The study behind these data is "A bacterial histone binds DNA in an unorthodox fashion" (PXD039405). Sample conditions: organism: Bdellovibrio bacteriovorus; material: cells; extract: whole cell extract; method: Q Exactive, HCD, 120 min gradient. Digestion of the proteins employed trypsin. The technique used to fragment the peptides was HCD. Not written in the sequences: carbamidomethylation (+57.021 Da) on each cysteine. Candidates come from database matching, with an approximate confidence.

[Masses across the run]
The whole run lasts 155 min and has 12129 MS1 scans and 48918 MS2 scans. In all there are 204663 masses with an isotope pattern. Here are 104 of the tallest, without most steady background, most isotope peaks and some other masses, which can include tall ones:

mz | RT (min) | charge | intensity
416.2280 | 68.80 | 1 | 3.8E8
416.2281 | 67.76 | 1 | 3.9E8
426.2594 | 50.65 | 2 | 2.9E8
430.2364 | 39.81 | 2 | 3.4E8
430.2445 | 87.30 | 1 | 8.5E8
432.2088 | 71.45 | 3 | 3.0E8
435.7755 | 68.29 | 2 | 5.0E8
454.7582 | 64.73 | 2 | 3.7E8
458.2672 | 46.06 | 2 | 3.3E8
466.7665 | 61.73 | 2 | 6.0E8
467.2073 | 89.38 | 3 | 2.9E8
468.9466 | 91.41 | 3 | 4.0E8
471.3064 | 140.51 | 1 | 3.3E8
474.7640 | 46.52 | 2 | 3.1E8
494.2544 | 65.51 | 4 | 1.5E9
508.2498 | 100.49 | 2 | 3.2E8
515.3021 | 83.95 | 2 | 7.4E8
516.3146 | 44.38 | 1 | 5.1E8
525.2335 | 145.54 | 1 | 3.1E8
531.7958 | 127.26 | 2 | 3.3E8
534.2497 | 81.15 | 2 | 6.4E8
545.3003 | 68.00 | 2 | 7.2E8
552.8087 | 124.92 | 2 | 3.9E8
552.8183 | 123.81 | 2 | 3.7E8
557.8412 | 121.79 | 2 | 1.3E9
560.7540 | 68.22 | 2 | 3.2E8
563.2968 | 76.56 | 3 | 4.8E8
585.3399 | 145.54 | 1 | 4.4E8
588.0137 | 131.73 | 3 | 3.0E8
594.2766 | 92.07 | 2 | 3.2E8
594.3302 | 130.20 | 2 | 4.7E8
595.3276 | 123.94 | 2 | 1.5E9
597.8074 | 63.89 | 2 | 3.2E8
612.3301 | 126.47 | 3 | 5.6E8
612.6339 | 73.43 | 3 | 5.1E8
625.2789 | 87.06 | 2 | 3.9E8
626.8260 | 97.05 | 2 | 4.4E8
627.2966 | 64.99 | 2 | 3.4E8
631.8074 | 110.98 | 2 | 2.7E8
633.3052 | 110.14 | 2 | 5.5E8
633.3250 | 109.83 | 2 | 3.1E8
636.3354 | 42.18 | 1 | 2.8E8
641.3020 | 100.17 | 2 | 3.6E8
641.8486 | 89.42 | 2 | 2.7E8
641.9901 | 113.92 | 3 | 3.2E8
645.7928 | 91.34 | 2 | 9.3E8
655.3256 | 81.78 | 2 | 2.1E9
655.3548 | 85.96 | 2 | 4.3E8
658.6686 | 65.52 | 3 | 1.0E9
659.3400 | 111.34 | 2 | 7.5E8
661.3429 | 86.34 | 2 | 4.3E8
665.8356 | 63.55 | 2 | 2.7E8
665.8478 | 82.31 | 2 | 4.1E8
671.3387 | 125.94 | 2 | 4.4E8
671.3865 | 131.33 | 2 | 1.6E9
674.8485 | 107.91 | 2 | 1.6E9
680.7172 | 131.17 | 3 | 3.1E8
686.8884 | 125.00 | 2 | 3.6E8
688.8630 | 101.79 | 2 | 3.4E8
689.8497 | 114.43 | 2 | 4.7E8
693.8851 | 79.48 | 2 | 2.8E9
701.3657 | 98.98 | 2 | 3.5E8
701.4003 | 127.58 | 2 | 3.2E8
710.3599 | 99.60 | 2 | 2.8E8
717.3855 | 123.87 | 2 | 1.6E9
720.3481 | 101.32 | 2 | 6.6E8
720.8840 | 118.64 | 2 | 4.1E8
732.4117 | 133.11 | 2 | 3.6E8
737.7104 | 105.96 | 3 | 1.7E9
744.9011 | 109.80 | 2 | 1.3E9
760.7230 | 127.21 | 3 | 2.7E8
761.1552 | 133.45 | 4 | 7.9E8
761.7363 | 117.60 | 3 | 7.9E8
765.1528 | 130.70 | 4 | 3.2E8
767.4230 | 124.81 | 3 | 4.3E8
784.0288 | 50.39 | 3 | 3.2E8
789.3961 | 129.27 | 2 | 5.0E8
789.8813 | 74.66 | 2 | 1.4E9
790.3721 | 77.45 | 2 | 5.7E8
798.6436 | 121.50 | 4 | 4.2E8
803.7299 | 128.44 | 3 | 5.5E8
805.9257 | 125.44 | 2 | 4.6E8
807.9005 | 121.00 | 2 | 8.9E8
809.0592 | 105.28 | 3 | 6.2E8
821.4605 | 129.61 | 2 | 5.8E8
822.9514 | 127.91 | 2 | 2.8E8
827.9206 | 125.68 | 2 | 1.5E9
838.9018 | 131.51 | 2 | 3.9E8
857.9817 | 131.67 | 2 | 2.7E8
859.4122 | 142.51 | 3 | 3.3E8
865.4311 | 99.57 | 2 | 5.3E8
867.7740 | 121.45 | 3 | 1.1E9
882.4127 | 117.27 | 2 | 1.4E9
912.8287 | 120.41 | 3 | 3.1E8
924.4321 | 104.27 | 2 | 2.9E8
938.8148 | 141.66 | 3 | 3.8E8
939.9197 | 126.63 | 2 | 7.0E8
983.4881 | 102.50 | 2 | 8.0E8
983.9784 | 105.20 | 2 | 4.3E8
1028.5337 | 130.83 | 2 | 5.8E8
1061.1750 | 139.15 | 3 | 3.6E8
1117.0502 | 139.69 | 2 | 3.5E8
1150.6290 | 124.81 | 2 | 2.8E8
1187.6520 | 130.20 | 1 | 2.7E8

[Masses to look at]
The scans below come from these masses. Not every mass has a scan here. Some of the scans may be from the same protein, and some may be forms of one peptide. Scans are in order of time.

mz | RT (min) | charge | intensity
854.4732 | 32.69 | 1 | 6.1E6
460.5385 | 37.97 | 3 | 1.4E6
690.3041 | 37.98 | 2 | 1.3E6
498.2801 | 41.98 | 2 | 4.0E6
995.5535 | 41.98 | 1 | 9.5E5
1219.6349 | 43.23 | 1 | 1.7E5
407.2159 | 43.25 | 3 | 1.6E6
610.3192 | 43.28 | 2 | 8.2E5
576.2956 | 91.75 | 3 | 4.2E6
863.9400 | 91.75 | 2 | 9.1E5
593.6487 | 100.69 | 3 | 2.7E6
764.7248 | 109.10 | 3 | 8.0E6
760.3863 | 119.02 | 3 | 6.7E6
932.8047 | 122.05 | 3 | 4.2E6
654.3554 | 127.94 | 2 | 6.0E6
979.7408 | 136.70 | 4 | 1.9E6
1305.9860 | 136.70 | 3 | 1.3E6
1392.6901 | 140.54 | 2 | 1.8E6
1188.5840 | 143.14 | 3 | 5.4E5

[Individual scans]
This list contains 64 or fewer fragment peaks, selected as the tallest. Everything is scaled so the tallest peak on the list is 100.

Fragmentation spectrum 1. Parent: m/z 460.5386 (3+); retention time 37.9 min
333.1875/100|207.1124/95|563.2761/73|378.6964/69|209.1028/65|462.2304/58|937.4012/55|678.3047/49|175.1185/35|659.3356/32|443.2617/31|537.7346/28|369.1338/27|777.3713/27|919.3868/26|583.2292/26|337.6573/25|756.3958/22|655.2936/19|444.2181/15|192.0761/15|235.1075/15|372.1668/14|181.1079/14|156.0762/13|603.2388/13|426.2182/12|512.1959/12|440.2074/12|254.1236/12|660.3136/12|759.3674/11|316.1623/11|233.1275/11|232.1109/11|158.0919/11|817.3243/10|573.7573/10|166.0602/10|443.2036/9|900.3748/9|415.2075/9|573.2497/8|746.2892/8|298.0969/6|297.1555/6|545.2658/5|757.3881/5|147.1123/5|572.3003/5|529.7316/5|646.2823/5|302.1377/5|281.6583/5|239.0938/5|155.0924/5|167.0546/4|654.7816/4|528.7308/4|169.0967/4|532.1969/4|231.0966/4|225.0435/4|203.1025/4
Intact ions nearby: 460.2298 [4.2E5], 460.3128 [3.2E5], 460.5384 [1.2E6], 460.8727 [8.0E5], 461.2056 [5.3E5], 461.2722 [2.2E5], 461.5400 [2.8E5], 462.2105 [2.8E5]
Peak identities:
y1 175.1185
y3 333.1875
y4 462.2304
y5 563.2761
y6 678.3047
y7 777.3713
y8 937.4012
y9(2+) 537.7346
y10(2+) 573.2497
y11(2+) 654.7816
b2 235.1075
b4 443.2036
b5 603.2388
b7 817.3243
y1-17 158.0919
y3-17 316.1623
y4-18 444.2181
y5-18 545.2658
y7-18 759.3674
y8-18 919.3868
y9-18(2+) 528.7308
a2 207.1124
a4 415.2075
int(AH-28) 181.1079
int(TE-28) 203.1025
int(AH) 209.1028
int(TE) 231.0966
int(HC) 298.0969
int(AHC) 369.1338
int(YAH) 372.1668
int(YAHC) 532.1969
Candidate: AYAHCVDTEGTR (confidence 99%)
Protein: Metallo-beta-lactamase superfamily protein (Bd3353, Q6MI25)

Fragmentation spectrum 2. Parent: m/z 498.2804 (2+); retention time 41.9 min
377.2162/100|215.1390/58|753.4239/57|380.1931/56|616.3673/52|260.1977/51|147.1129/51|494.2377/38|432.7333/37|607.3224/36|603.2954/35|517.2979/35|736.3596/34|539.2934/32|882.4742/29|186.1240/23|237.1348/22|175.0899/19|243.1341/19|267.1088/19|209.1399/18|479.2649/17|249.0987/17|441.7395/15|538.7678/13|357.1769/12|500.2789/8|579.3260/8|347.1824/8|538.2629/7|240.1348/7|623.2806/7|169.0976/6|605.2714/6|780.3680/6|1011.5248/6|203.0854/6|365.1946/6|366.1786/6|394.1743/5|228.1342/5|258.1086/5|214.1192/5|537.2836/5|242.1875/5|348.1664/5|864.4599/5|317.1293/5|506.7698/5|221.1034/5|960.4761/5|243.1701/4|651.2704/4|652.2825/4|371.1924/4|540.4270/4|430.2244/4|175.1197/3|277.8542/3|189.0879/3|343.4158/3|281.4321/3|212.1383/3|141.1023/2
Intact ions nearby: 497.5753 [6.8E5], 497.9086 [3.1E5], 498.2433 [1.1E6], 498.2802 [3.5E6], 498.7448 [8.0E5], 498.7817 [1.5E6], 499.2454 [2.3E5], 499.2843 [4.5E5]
Peak identities:
y1 147.1129
y2 260.1977
y4 517.2979
y5 616.3673
y6 753.4239
y6(2+) 377.2162
y7 882.4742
y7(2+) 441.7395
b2 243.1341
b3 380.1931
b4 479.2649
b4(2+) 240.1348
b5 607.3224
b6 736.3596
y2-18 242.1875
y2-17 243.1701
y7-18 864.4599
y7-18(2+) 432.7333
a2 215.1390
a5 579.3260
int(HV-28) 209.1399
int(VQ) 228.1342
int(HV) 237.1348
int(EH-18) 249.0987
int(QE) 258.1086
int(EH) 267.1088
int(EHV-18) 348.1664
int(VQE) 357.1769
int(HVQ) 365.1946
int(EHV) 366.1786
int(QEL) 371.1924
int(EHVQ) 494.2377
Candidate: IEHVQELK (confidence 99%)
Protein: Metallo-beta-lactamase superfamily protein (Bd3353, Q6MI25)

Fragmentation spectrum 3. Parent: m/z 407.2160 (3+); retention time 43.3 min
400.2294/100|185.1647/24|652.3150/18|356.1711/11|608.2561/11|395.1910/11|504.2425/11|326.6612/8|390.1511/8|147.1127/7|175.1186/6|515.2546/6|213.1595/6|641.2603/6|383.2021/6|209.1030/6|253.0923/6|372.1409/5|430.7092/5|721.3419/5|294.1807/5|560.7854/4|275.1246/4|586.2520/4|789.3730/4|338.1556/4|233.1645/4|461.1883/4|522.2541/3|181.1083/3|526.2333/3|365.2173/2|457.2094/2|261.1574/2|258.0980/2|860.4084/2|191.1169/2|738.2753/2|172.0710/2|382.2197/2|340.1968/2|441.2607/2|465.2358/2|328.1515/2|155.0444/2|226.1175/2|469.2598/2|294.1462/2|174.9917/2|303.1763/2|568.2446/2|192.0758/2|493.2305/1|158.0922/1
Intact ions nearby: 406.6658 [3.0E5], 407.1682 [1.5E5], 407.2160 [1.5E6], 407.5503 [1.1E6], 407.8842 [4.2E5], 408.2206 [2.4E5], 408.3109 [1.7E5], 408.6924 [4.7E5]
Peak identities:
y1 175.1186
y3 303.1763
y4 400.2294
y5 515.2546
y6 652.3150
y6(2+) 326.6612
y7 789.3730
y7(2+) 395.1910
y8 860.4084
y8(2+) 430.7092
y9(2+) 504.2425
y10(2+) 560.7854
b2 213.1595
y1-17 158.0922
y4-18 382.2197
y4-17 383.2021
a2 185.1647
int(AH-28) 181.1083
int(AH) 209.1030
int(PGA) 226.1175
int(LF-28) 233.1645
int(HD) 253.0923
int(LF) 261.1574
int(HH) 275.1246
int(FAH) 356.1711
int(HHD) 390.1511
int(AHHD) 461.1883
int(FAHH) 493.2305
Candidate: VLFAHHDPGAR (confidence 99%)
Protein: Metallo-beta-lactamase superfamily protein (Bd3353, Q6MI25)

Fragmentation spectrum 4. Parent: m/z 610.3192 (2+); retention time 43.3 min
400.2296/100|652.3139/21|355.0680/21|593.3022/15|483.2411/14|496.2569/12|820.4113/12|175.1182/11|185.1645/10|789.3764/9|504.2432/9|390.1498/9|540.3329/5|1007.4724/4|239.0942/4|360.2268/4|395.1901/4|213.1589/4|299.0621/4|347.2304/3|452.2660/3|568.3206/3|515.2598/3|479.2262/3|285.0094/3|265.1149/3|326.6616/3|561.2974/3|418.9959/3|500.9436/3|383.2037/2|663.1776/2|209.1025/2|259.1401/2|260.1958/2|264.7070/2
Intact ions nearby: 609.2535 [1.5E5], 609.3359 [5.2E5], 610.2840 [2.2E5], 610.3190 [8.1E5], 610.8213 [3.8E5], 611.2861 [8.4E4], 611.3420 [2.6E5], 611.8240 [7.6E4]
The same neutral mass as scan 3, at another charge and at about the same time. Recurring here: scan 3's y1, y4, y5, y6, y6(2+), y7, y7(2+) and y9(2+).
Peak identities:
y1 175.1182
y4 400.2296
y5 515.2598
y6 652.3139
y6(2+) 326.6616
y7 789.3764
y7(2+) 395.1901
y9 1007.4724
y9(2+) 504.2432
b2 213.1589
b3 360.2268
b5 568.3206
b7 820.4113
y4-17 383.2037
a2 185.1645
int(AH) 209.1025
int(HHD) 390.1498
Candidate: VLFAHHDPGAR (confidence 99%)
Protein: Metallo-beta-lactamase superfamily protein (Bd3353, Q6MI25)

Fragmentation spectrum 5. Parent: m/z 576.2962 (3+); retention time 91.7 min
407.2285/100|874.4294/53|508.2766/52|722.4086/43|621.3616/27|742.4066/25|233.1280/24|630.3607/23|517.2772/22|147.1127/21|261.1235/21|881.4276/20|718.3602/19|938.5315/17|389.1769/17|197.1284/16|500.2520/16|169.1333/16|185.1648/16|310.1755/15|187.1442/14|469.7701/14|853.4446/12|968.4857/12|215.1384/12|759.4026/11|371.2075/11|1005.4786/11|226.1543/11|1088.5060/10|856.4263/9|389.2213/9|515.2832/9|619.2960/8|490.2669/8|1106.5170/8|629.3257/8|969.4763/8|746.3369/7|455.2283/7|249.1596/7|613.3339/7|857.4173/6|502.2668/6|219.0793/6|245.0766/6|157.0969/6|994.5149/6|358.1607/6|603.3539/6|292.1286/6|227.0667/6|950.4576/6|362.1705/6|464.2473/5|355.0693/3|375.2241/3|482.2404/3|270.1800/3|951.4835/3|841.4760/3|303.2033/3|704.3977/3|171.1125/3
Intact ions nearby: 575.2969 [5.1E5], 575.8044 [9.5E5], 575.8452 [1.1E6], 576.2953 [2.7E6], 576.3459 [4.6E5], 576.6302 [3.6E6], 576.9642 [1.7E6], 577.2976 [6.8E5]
Peak identities:
y1 147.1127
y2 310.1755
y3 407.2285
y4 508.2766
y5 621.3616
y6 722.4086
y7 853.4446
b2 226.1543
b3 389.2213
b4 517.2772
b5 630.3607
b6 759.4026
b7 874.4294
b8 1005.4786
b9 1106.5170
y4-18 490.2669
y5-18 603.3539
y6-18 704.3977
y8-18 950.4576
b3-18 371.2075
b4-17 500.2520
b5-17 613.3339
b7-18 856.4263
b9-18 1088.5060
int(TI-28) 187.1442
int(TI-18) 197.1284
int(TI) 215.1384
int(ED-18) 227.0667
int(PY-28) 233.1280
int(ED) 245.0766
int(PY) 261.1235
int(YQ) 292.1286
int(LED) 358.1607
int(TPY) 362.1705
int(PYQL) 502.2668
int(PYQLED) 746.3369
Candidate: KPYQLEDMTITPYK (confidence 99%)
Protein: Metallo-beta-lactamase superfamily protein (Bd3353, Q6MI25)
Likely also present: GVIYVDEIDK/2 at m/z 575.80, with b2 157.0969, b3 270.1800, y3 375.2241, y5 619.2960, y6 718.3602, y7 881.4276, y8 994.5149

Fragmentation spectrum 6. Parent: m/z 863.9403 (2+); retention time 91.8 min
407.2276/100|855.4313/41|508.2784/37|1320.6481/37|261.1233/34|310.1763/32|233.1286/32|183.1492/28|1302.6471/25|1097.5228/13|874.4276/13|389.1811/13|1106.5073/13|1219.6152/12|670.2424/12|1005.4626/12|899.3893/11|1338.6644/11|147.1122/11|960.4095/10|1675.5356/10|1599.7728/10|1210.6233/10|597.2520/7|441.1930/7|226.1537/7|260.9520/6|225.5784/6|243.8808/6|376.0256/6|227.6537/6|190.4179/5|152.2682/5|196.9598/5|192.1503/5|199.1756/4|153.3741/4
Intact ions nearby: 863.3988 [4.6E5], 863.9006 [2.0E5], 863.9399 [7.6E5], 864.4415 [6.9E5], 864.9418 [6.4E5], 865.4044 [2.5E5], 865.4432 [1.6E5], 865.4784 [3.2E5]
The same neutral mass as scan 5, in a different charge state and at about the same time. Recurring here: that scan's b2, b7, b8, b9, y1, y2, y3 and y4.
Peak identities:
y1 147.1122
y2 310.1763
y3 407.2276
y4 508.2784
y9 1097.5228
y10 1210.6233
y11 1338.6644
b2 226.1537
b7 874.4276
b8 1005.4626
b9 1106.5073
b10 1219.6152
b11 1320.6481
b11-18 1302.6471
p-17(2+) 855.4313
int(PY-28) 233.1286
int(PY) 261.1233
int(PYQ) 389.1811
Candidate: KPYQLEDMTITPYK (confidence 99%)
Protein: Metallo-beta-lactamase superfamily protein (Bd3353, Q6MI25)

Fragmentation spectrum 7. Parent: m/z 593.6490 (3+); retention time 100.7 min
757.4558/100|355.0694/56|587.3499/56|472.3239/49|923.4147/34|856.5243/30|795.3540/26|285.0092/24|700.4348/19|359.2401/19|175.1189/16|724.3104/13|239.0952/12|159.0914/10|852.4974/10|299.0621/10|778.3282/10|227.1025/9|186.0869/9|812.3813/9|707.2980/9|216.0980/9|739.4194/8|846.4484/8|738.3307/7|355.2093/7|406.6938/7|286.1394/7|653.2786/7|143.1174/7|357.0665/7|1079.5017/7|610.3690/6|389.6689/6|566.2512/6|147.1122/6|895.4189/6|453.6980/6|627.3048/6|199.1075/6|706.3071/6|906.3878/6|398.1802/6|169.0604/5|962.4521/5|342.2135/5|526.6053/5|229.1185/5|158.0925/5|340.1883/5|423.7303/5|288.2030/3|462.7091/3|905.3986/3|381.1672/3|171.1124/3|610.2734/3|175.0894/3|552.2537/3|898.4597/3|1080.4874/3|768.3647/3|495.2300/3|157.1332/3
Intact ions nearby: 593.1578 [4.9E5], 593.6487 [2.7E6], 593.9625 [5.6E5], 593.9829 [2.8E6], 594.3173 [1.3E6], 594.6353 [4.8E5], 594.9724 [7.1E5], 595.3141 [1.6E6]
Peak identities:
y1 175.1189
y2 288.2030
y3 359.2401
y4 472.3239
y5 587.3499
y6 700.4348
y7 757.4558
y8 856.5243
b2 186.0869
b5 566.2512
b6 653.2786
b7 724.3104
b8 795.3540
b8(2+) 398.1802
b9 923.4147
b11 1079.5017
y3-17 342.2135
b2-17 169.0604
b7-18 706.3071
b8-17 778.3282
b8-17(2+) 389.6689
b9-18 905.3986
b9-17 906.3878
b9-17(2+) 453.6980
a2 158.0925
a9 895.4189
int(GL-28) 143.1174
int(GL) 171.1124
int(LD) 229.1185
int(GLD) 286.1394
int(WGH) 381.1672
imm(W) 159.0914
Candidate: ANWGHSAAQVGLDIAIR (confidence 95%)
Protein: Metallo-beta-lactamase superfamily protein (Bd3353, Q6MI25)

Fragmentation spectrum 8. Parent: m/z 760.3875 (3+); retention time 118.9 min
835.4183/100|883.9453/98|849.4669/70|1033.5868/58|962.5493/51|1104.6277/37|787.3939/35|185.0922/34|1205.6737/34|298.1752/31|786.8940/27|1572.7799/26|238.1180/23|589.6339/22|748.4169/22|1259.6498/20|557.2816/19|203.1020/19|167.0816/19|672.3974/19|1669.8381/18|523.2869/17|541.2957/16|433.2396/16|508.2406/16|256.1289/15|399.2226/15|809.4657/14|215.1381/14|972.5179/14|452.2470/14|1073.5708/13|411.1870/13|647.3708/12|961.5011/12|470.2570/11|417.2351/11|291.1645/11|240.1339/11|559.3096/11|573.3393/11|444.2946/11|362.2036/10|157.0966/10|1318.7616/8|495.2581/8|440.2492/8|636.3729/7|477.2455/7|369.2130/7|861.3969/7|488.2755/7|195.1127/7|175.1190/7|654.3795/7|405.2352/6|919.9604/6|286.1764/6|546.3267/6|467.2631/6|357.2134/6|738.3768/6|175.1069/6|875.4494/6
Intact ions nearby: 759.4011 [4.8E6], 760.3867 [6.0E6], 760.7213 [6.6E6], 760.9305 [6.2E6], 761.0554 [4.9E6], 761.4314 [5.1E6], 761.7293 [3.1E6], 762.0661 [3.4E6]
Peak identities:
y1 175.1190
y4 444.2946
y5 573.3393
y6 672.3974
y7 809.4657
y7(2+) 405.2352
y8 972.5179
y9 1073.5708
y10 1259.6498
y12(2+) 738.3768
y13 1572.7799
y13(2+) 786.8940
y14 1669.8381
y14(2+) 835.4183
y15(2+) 883.9453
y15-17(2+) 875.4494
b3-18 240.1339
b6-18 495.2581
int(PSA-18) 238.1180
int(PSA) 256.1289
int(SLP) 298.1752
int(LPSA) 369.2130
int(EGVL) 399.2226
int(PPTD) 411.1870
int(PPPTD) 508.2406
y13(2+)+i 787.3939
Candidate: GSLPSAPPPTDWTYHVEGVLR (confidence 99%)
Protein: Metallo-beta-lactamase superfamily protein (Bd3353, Q6MI25)
Likely also present: TTLTAAITTTLAASGK/2 at m/z 760.93, with b2 203.1020, y3 291.1645, y4 362.2036, b4 417.2351, y5 433.2396, b5 488.2755, y6 546.3267, b6 559.3096, y7 647.3708, y8 748.4169, y9 849.4669, y10 962.5493, y11 1033.5868, y12 1104.6277, y13 1205.6737, y14 1318.7616

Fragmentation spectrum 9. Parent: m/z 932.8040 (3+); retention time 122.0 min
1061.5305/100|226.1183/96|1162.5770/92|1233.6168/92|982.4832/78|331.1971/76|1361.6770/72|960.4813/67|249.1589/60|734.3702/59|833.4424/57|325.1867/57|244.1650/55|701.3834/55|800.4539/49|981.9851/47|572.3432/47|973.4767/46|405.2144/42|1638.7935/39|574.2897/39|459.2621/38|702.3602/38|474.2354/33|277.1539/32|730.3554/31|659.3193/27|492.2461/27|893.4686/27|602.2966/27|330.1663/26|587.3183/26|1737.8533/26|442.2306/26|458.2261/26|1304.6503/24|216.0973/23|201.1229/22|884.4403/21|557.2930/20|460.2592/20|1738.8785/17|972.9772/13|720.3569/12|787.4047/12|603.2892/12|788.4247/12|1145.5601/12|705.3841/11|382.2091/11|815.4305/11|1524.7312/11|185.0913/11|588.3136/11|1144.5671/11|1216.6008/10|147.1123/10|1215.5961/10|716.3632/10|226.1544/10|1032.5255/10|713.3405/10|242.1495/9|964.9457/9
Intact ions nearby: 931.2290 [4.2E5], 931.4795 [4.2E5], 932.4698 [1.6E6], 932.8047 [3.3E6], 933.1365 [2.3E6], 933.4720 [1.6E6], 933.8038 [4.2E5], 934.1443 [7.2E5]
Peak identities:
y1 147.1123
y2 244.1650
y3 331.1971
y4 459.2621
y5 572.3432
y6 701.3834
y7 800.4539
y8 960.4813
y9 1061.5305
y10 1162.5770
y11 1233.6168
y12 1304.6503
y13 1361.6770
y14 1524.7312
y16 1638.7935
y17 1737.8533
y19(2+) 981.9851
b2 277.1539
b3 405.2144
b4 492.2461
b6 734.3702
b7 833.4424
y2-18 226.1544
y4-17 442.2306
y10-18 1144.5671
y10-17 1145.5601
y11-18 1215.5961
y11-17 1216.6008
y19-18(2+) 972.9772
y19-17(2+) 973.4767
b4-18 474.2354
b5-18 587.3183
b6-18 716.3632
b7-18 815.4305
a2 249.1589
int(SP) 185.0913
int(SL) 201.1229
int(QS) 216.0973
int(PQ) 226.1183
int(IQ) 242.1495
int(VPQ) 325.1867
int(SLE) 330.1663
int(PQVG) 382.2091
int(QSLE) 458.2261
int(PQVGGY) 602.2966
y19(2+)+i 982.4832
Candidate: YIQSLEVPQVGGYGAATTCVEIQSPK selected as M+1 (confidence 99%)
Protein: Metallo-beta-lactamase superfamily protein (Bd3353, Q6MI25)

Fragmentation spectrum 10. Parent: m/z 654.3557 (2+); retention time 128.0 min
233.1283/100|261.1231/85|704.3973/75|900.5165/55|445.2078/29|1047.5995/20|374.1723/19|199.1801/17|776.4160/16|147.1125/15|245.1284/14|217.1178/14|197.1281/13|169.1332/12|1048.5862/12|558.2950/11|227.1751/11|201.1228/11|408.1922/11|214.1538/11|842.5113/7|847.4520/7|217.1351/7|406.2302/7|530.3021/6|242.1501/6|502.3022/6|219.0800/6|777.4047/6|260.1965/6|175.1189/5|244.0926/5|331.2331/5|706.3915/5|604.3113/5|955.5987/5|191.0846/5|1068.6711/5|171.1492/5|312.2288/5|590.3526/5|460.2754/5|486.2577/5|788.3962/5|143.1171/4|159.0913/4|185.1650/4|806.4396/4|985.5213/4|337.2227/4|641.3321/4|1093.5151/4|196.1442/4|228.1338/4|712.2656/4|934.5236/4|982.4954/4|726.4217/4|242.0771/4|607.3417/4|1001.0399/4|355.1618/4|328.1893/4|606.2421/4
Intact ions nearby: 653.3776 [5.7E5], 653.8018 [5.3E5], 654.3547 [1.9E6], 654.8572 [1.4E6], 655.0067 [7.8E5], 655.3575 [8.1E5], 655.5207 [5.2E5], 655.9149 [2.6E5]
Peak identities:
y1 147.1125
y2 260.1965
y3 331.2331
y4 460.2754
y5 607.3417
y6 704.3973
y8 900.5165
b2 261.1231
b3 408.1922
b5 604.3113
a2 233.1283
int(PV-28) 169.1332
int(PV) 197.1281
int(FP-28) 217.1351
int(FP) 245.1284
int(PFE) 374.1723
int(PFEA) 445.2078
int(PFEAL) 558.2950
int(PVPFEA) 641.3321
Candidate: PYFPVPFEALK (confidence 99%)
Protein: Metallo-beta-lactamase superfamily protein (Bd3353, Q6MI25)

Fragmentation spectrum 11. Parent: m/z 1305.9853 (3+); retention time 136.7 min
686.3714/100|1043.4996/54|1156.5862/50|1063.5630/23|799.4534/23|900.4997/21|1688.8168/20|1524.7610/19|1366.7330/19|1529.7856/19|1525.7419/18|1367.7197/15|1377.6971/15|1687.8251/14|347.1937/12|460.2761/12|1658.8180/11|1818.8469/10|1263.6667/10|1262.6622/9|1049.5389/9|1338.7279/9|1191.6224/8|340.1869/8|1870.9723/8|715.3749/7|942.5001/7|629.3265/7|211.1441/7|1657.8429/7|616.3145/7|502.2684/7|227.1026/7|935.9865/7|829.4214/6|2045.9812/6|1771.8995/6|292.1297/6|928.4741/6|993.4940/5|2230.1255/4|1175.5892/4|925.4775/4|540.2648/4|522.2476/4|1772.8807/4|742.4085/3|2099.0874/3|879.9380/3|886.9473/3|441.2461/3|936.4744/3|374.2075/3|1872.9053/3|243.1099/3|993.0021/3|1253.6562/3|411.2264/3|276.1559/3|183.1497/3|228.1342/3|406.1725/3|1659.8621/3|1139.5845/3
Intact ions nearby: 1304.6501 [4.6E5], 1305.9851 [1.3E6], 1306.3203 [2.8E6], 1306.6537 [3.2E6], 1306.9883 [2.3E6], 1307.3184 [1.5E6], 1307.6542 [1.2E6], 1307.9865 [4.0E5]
Peak identities:
y2 276.1559
y3 347.1937
y4 460.2761
y6 686.3714
y7 799.4534
y8 900.4997
y9 1063.5630
y10 1191.6224
y11 1262.6622
y12 1377.6971
y13 1524.7610
y14 1687.8251
y15 1818.8469
y17 2045.9812
b5 629.3265
b6 742.4085
b8 928.4741
b9 1043.4996
b9(2+) 522.2476
b10 1156.5862
b11 1253.6562
b12 1366.7330
b13 1529.7856
b14 1657.8429
b14(2+) 829.4214
b15 1771.8995
b16 1870.9723
b16(2+) 935.9865
b17(2+) 993.0021
b18(2+) 1049.5389
a12 1338.7279
int(LP-28) 183.1497
int(LP) 211.1441
int(PE) 227.1026
int(NL) 228.1342
int(QN) 243.1099
int(YQ) 292.1297
int(LPE) 340.1869
int(PLY) 374.2075
int(YQN) 406.1725
int(PELA) 411.2264
int(NVNL) 441.2461
int(PLYQ) 502.2684
int(PELAE) 540.2648
int(PLYQNV) 715.3749
y11+i 1263.6667
y14+i 1688.8168
Candidate: ITREELGEDLPLYQNVNLMYFDAQYTLPELAEK (confidence 99%)
Protein: Metallo-beta-lactamase superfamily protein (Bd3353, Q6MI25)

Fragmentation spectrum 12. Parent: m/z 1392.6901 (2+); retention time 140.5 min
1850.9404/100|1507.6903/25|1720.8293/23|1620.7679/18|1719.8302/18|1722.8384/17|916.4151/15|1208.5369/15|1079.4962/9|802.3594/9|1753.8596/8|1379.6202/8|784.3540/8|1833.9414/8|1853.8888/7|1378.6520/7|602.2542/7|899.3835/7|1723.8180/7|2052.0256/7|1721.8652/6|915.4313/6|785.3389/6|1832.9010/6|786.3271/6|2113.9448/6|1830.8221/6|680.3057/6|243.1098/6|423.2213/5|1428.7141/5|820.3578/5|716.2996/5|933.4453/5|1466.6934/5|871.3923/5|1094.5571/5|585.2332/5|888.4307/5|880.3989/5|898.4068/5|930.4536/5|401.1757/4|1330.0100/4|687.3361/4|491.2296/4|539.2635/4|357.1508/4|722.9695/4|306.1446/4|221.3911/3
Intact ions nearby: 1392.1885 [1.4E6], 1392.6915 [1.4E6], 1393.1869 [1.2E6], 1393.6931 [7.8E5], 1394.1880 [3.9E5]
Peak identities:
y12 1428.7141
y15 1753.8596
y16 1850.9404
b3 306.1446
b5 491.2296
b8 820.3578
b9 933.4453
y16-18 1832.9010
b6-17 602.2542
b7-17 716.2996
b8-18 802.3594
b9-18 915.4313
b9-17 916.4151
int(NQN) 357.1508
int(SANQ) 401.1757
int(PPVE) 423.2213
Candidate: FASANQNSLPPVEWDFAHEGLEIVL selected as M+1 (confidence 90%)
Protein: Metallo-beta-lactamase superfamily protein (Bd3353, Q6MI25)

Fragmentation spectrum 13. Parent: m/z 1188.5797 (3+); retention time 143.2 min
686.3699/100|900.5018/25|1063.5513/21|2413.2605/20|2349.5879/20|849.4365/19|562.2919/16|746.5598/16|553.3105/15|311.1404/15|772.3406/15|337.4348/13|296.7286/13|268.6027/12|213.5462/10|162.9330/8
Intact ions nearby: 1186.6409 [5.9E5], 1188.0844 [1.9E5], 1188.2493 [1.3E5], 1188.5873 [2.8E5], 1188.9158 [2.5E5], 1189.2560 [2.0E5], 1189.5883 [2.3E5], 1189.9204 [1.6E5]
Peak identities:
y6 686.3699
y8 900.5018
y9 1063.5513
int(YF) 311.1404
Candidate: EELGEDLPLYQNVNLM[Oxidation]YFDAQYTLPELAEK selected as M+2 (confidence 55%)
Protein: Metallo-beta-lactamase superfamily protein (Bd3353, Q6MI25), if the peptide is right

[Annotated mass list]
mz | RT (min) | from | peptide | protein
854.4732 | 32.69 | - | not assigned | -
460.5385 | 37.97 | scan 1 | AYAHCVDTEGTR | Metallo-beta-lactamase superfamily protein (Q6MI25)
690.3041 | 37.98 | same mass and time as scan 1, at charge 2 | AYAHCVDTEGTR | Metallo-beta-lactamase superfamily protein (Q6MI25)
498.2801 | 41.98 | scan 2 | IEHVQELK | Metallo-beta-lactamase superfamily protein (Q6MI25)
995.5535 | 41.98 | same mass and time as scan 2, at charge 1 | IEHVQELK | Metallo-beta-lactamase superfamily protein (Q6MI25)
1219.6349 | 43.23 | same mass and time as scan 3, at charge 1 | VLFAHHDPGAR | Metallo-beta-lactamase superfamily protein (Q6MI25)
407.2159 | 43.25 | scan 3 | VLFAHHDPGAR | Metallo-beta-lactamase superfamily protein (Q6MI25)
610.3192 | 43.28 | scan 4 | VLFAHHDPGAR | Metallo-beta-lactamase superfamily protein (Q6MI25)
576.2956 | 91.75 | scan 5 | KPYQLEDMTITPYK | Metallo-beta-lactamase superfamily protein (Q6MI25)
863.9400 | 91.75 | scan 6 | KPYQLEDMTITPYK | Metallo-beta-lactamase superfamily protein (Q6MI25)
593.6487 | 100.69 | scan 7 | ANWGHSAAQVGLDIAIR | Metallo-beta-lactamase superfamily protein (Q6MI25)
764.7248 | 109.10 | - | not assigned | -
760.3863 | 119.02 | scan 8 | GSLPSAPPPTDWTYHVEGVLR | Metallo-beta-lactamase superfamily protein (Q6MI25)
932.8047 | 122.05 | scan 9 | YIQSLEVPQVGGYGAATTCVEIQSPK selected as M+1 | Metallo-beta-lactamase superfamily protein (Q6MI25)
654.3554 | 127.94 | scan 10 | PYFPVPFEALK | Metallo-beta-lactamase superfamily protein (Q6MI25)
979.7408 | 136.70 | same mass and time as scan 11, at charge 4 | ITREELGEDLPLYQNVNLMYFDAQYTLPELAEK | Metallo-beta-lactamase superfamily protein (Q6MI25)
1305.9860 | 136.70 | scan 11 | ITREELGEDLPLYQNVNLMYFDAQYTLPELAEK | Metallo-beta-lactamase superfamily protein (Q6MI25)
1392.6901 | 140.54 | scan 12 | FASANQNSLPPVEWDFAHEGLEIVL selected as M+1 | Metallo-beta-lactamase superfamily protein (Q6MI25)
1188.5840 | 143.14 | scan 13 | EELGEDLPLYQNVNLM[Oxidation]YFDAQYTLPELAEK selected as M+2 (uncertain) | Metallo-beta-lactamase superfamily protein (Q6MI25), if the peptide is right

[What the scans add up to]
- Scans 1, 2, 3, 4, 5, 6, 7, 8, 9, 10, 11 and 12: 10 peptides of Metallo-beta-lactamase superfamily protein (Bd3353, Q6MI25). These scans cover residues 12-32, 48-73, 151-161, 173-186, 204-265, 271-289 and 302-326 of its 326 residues. Scan 13 may belong here too.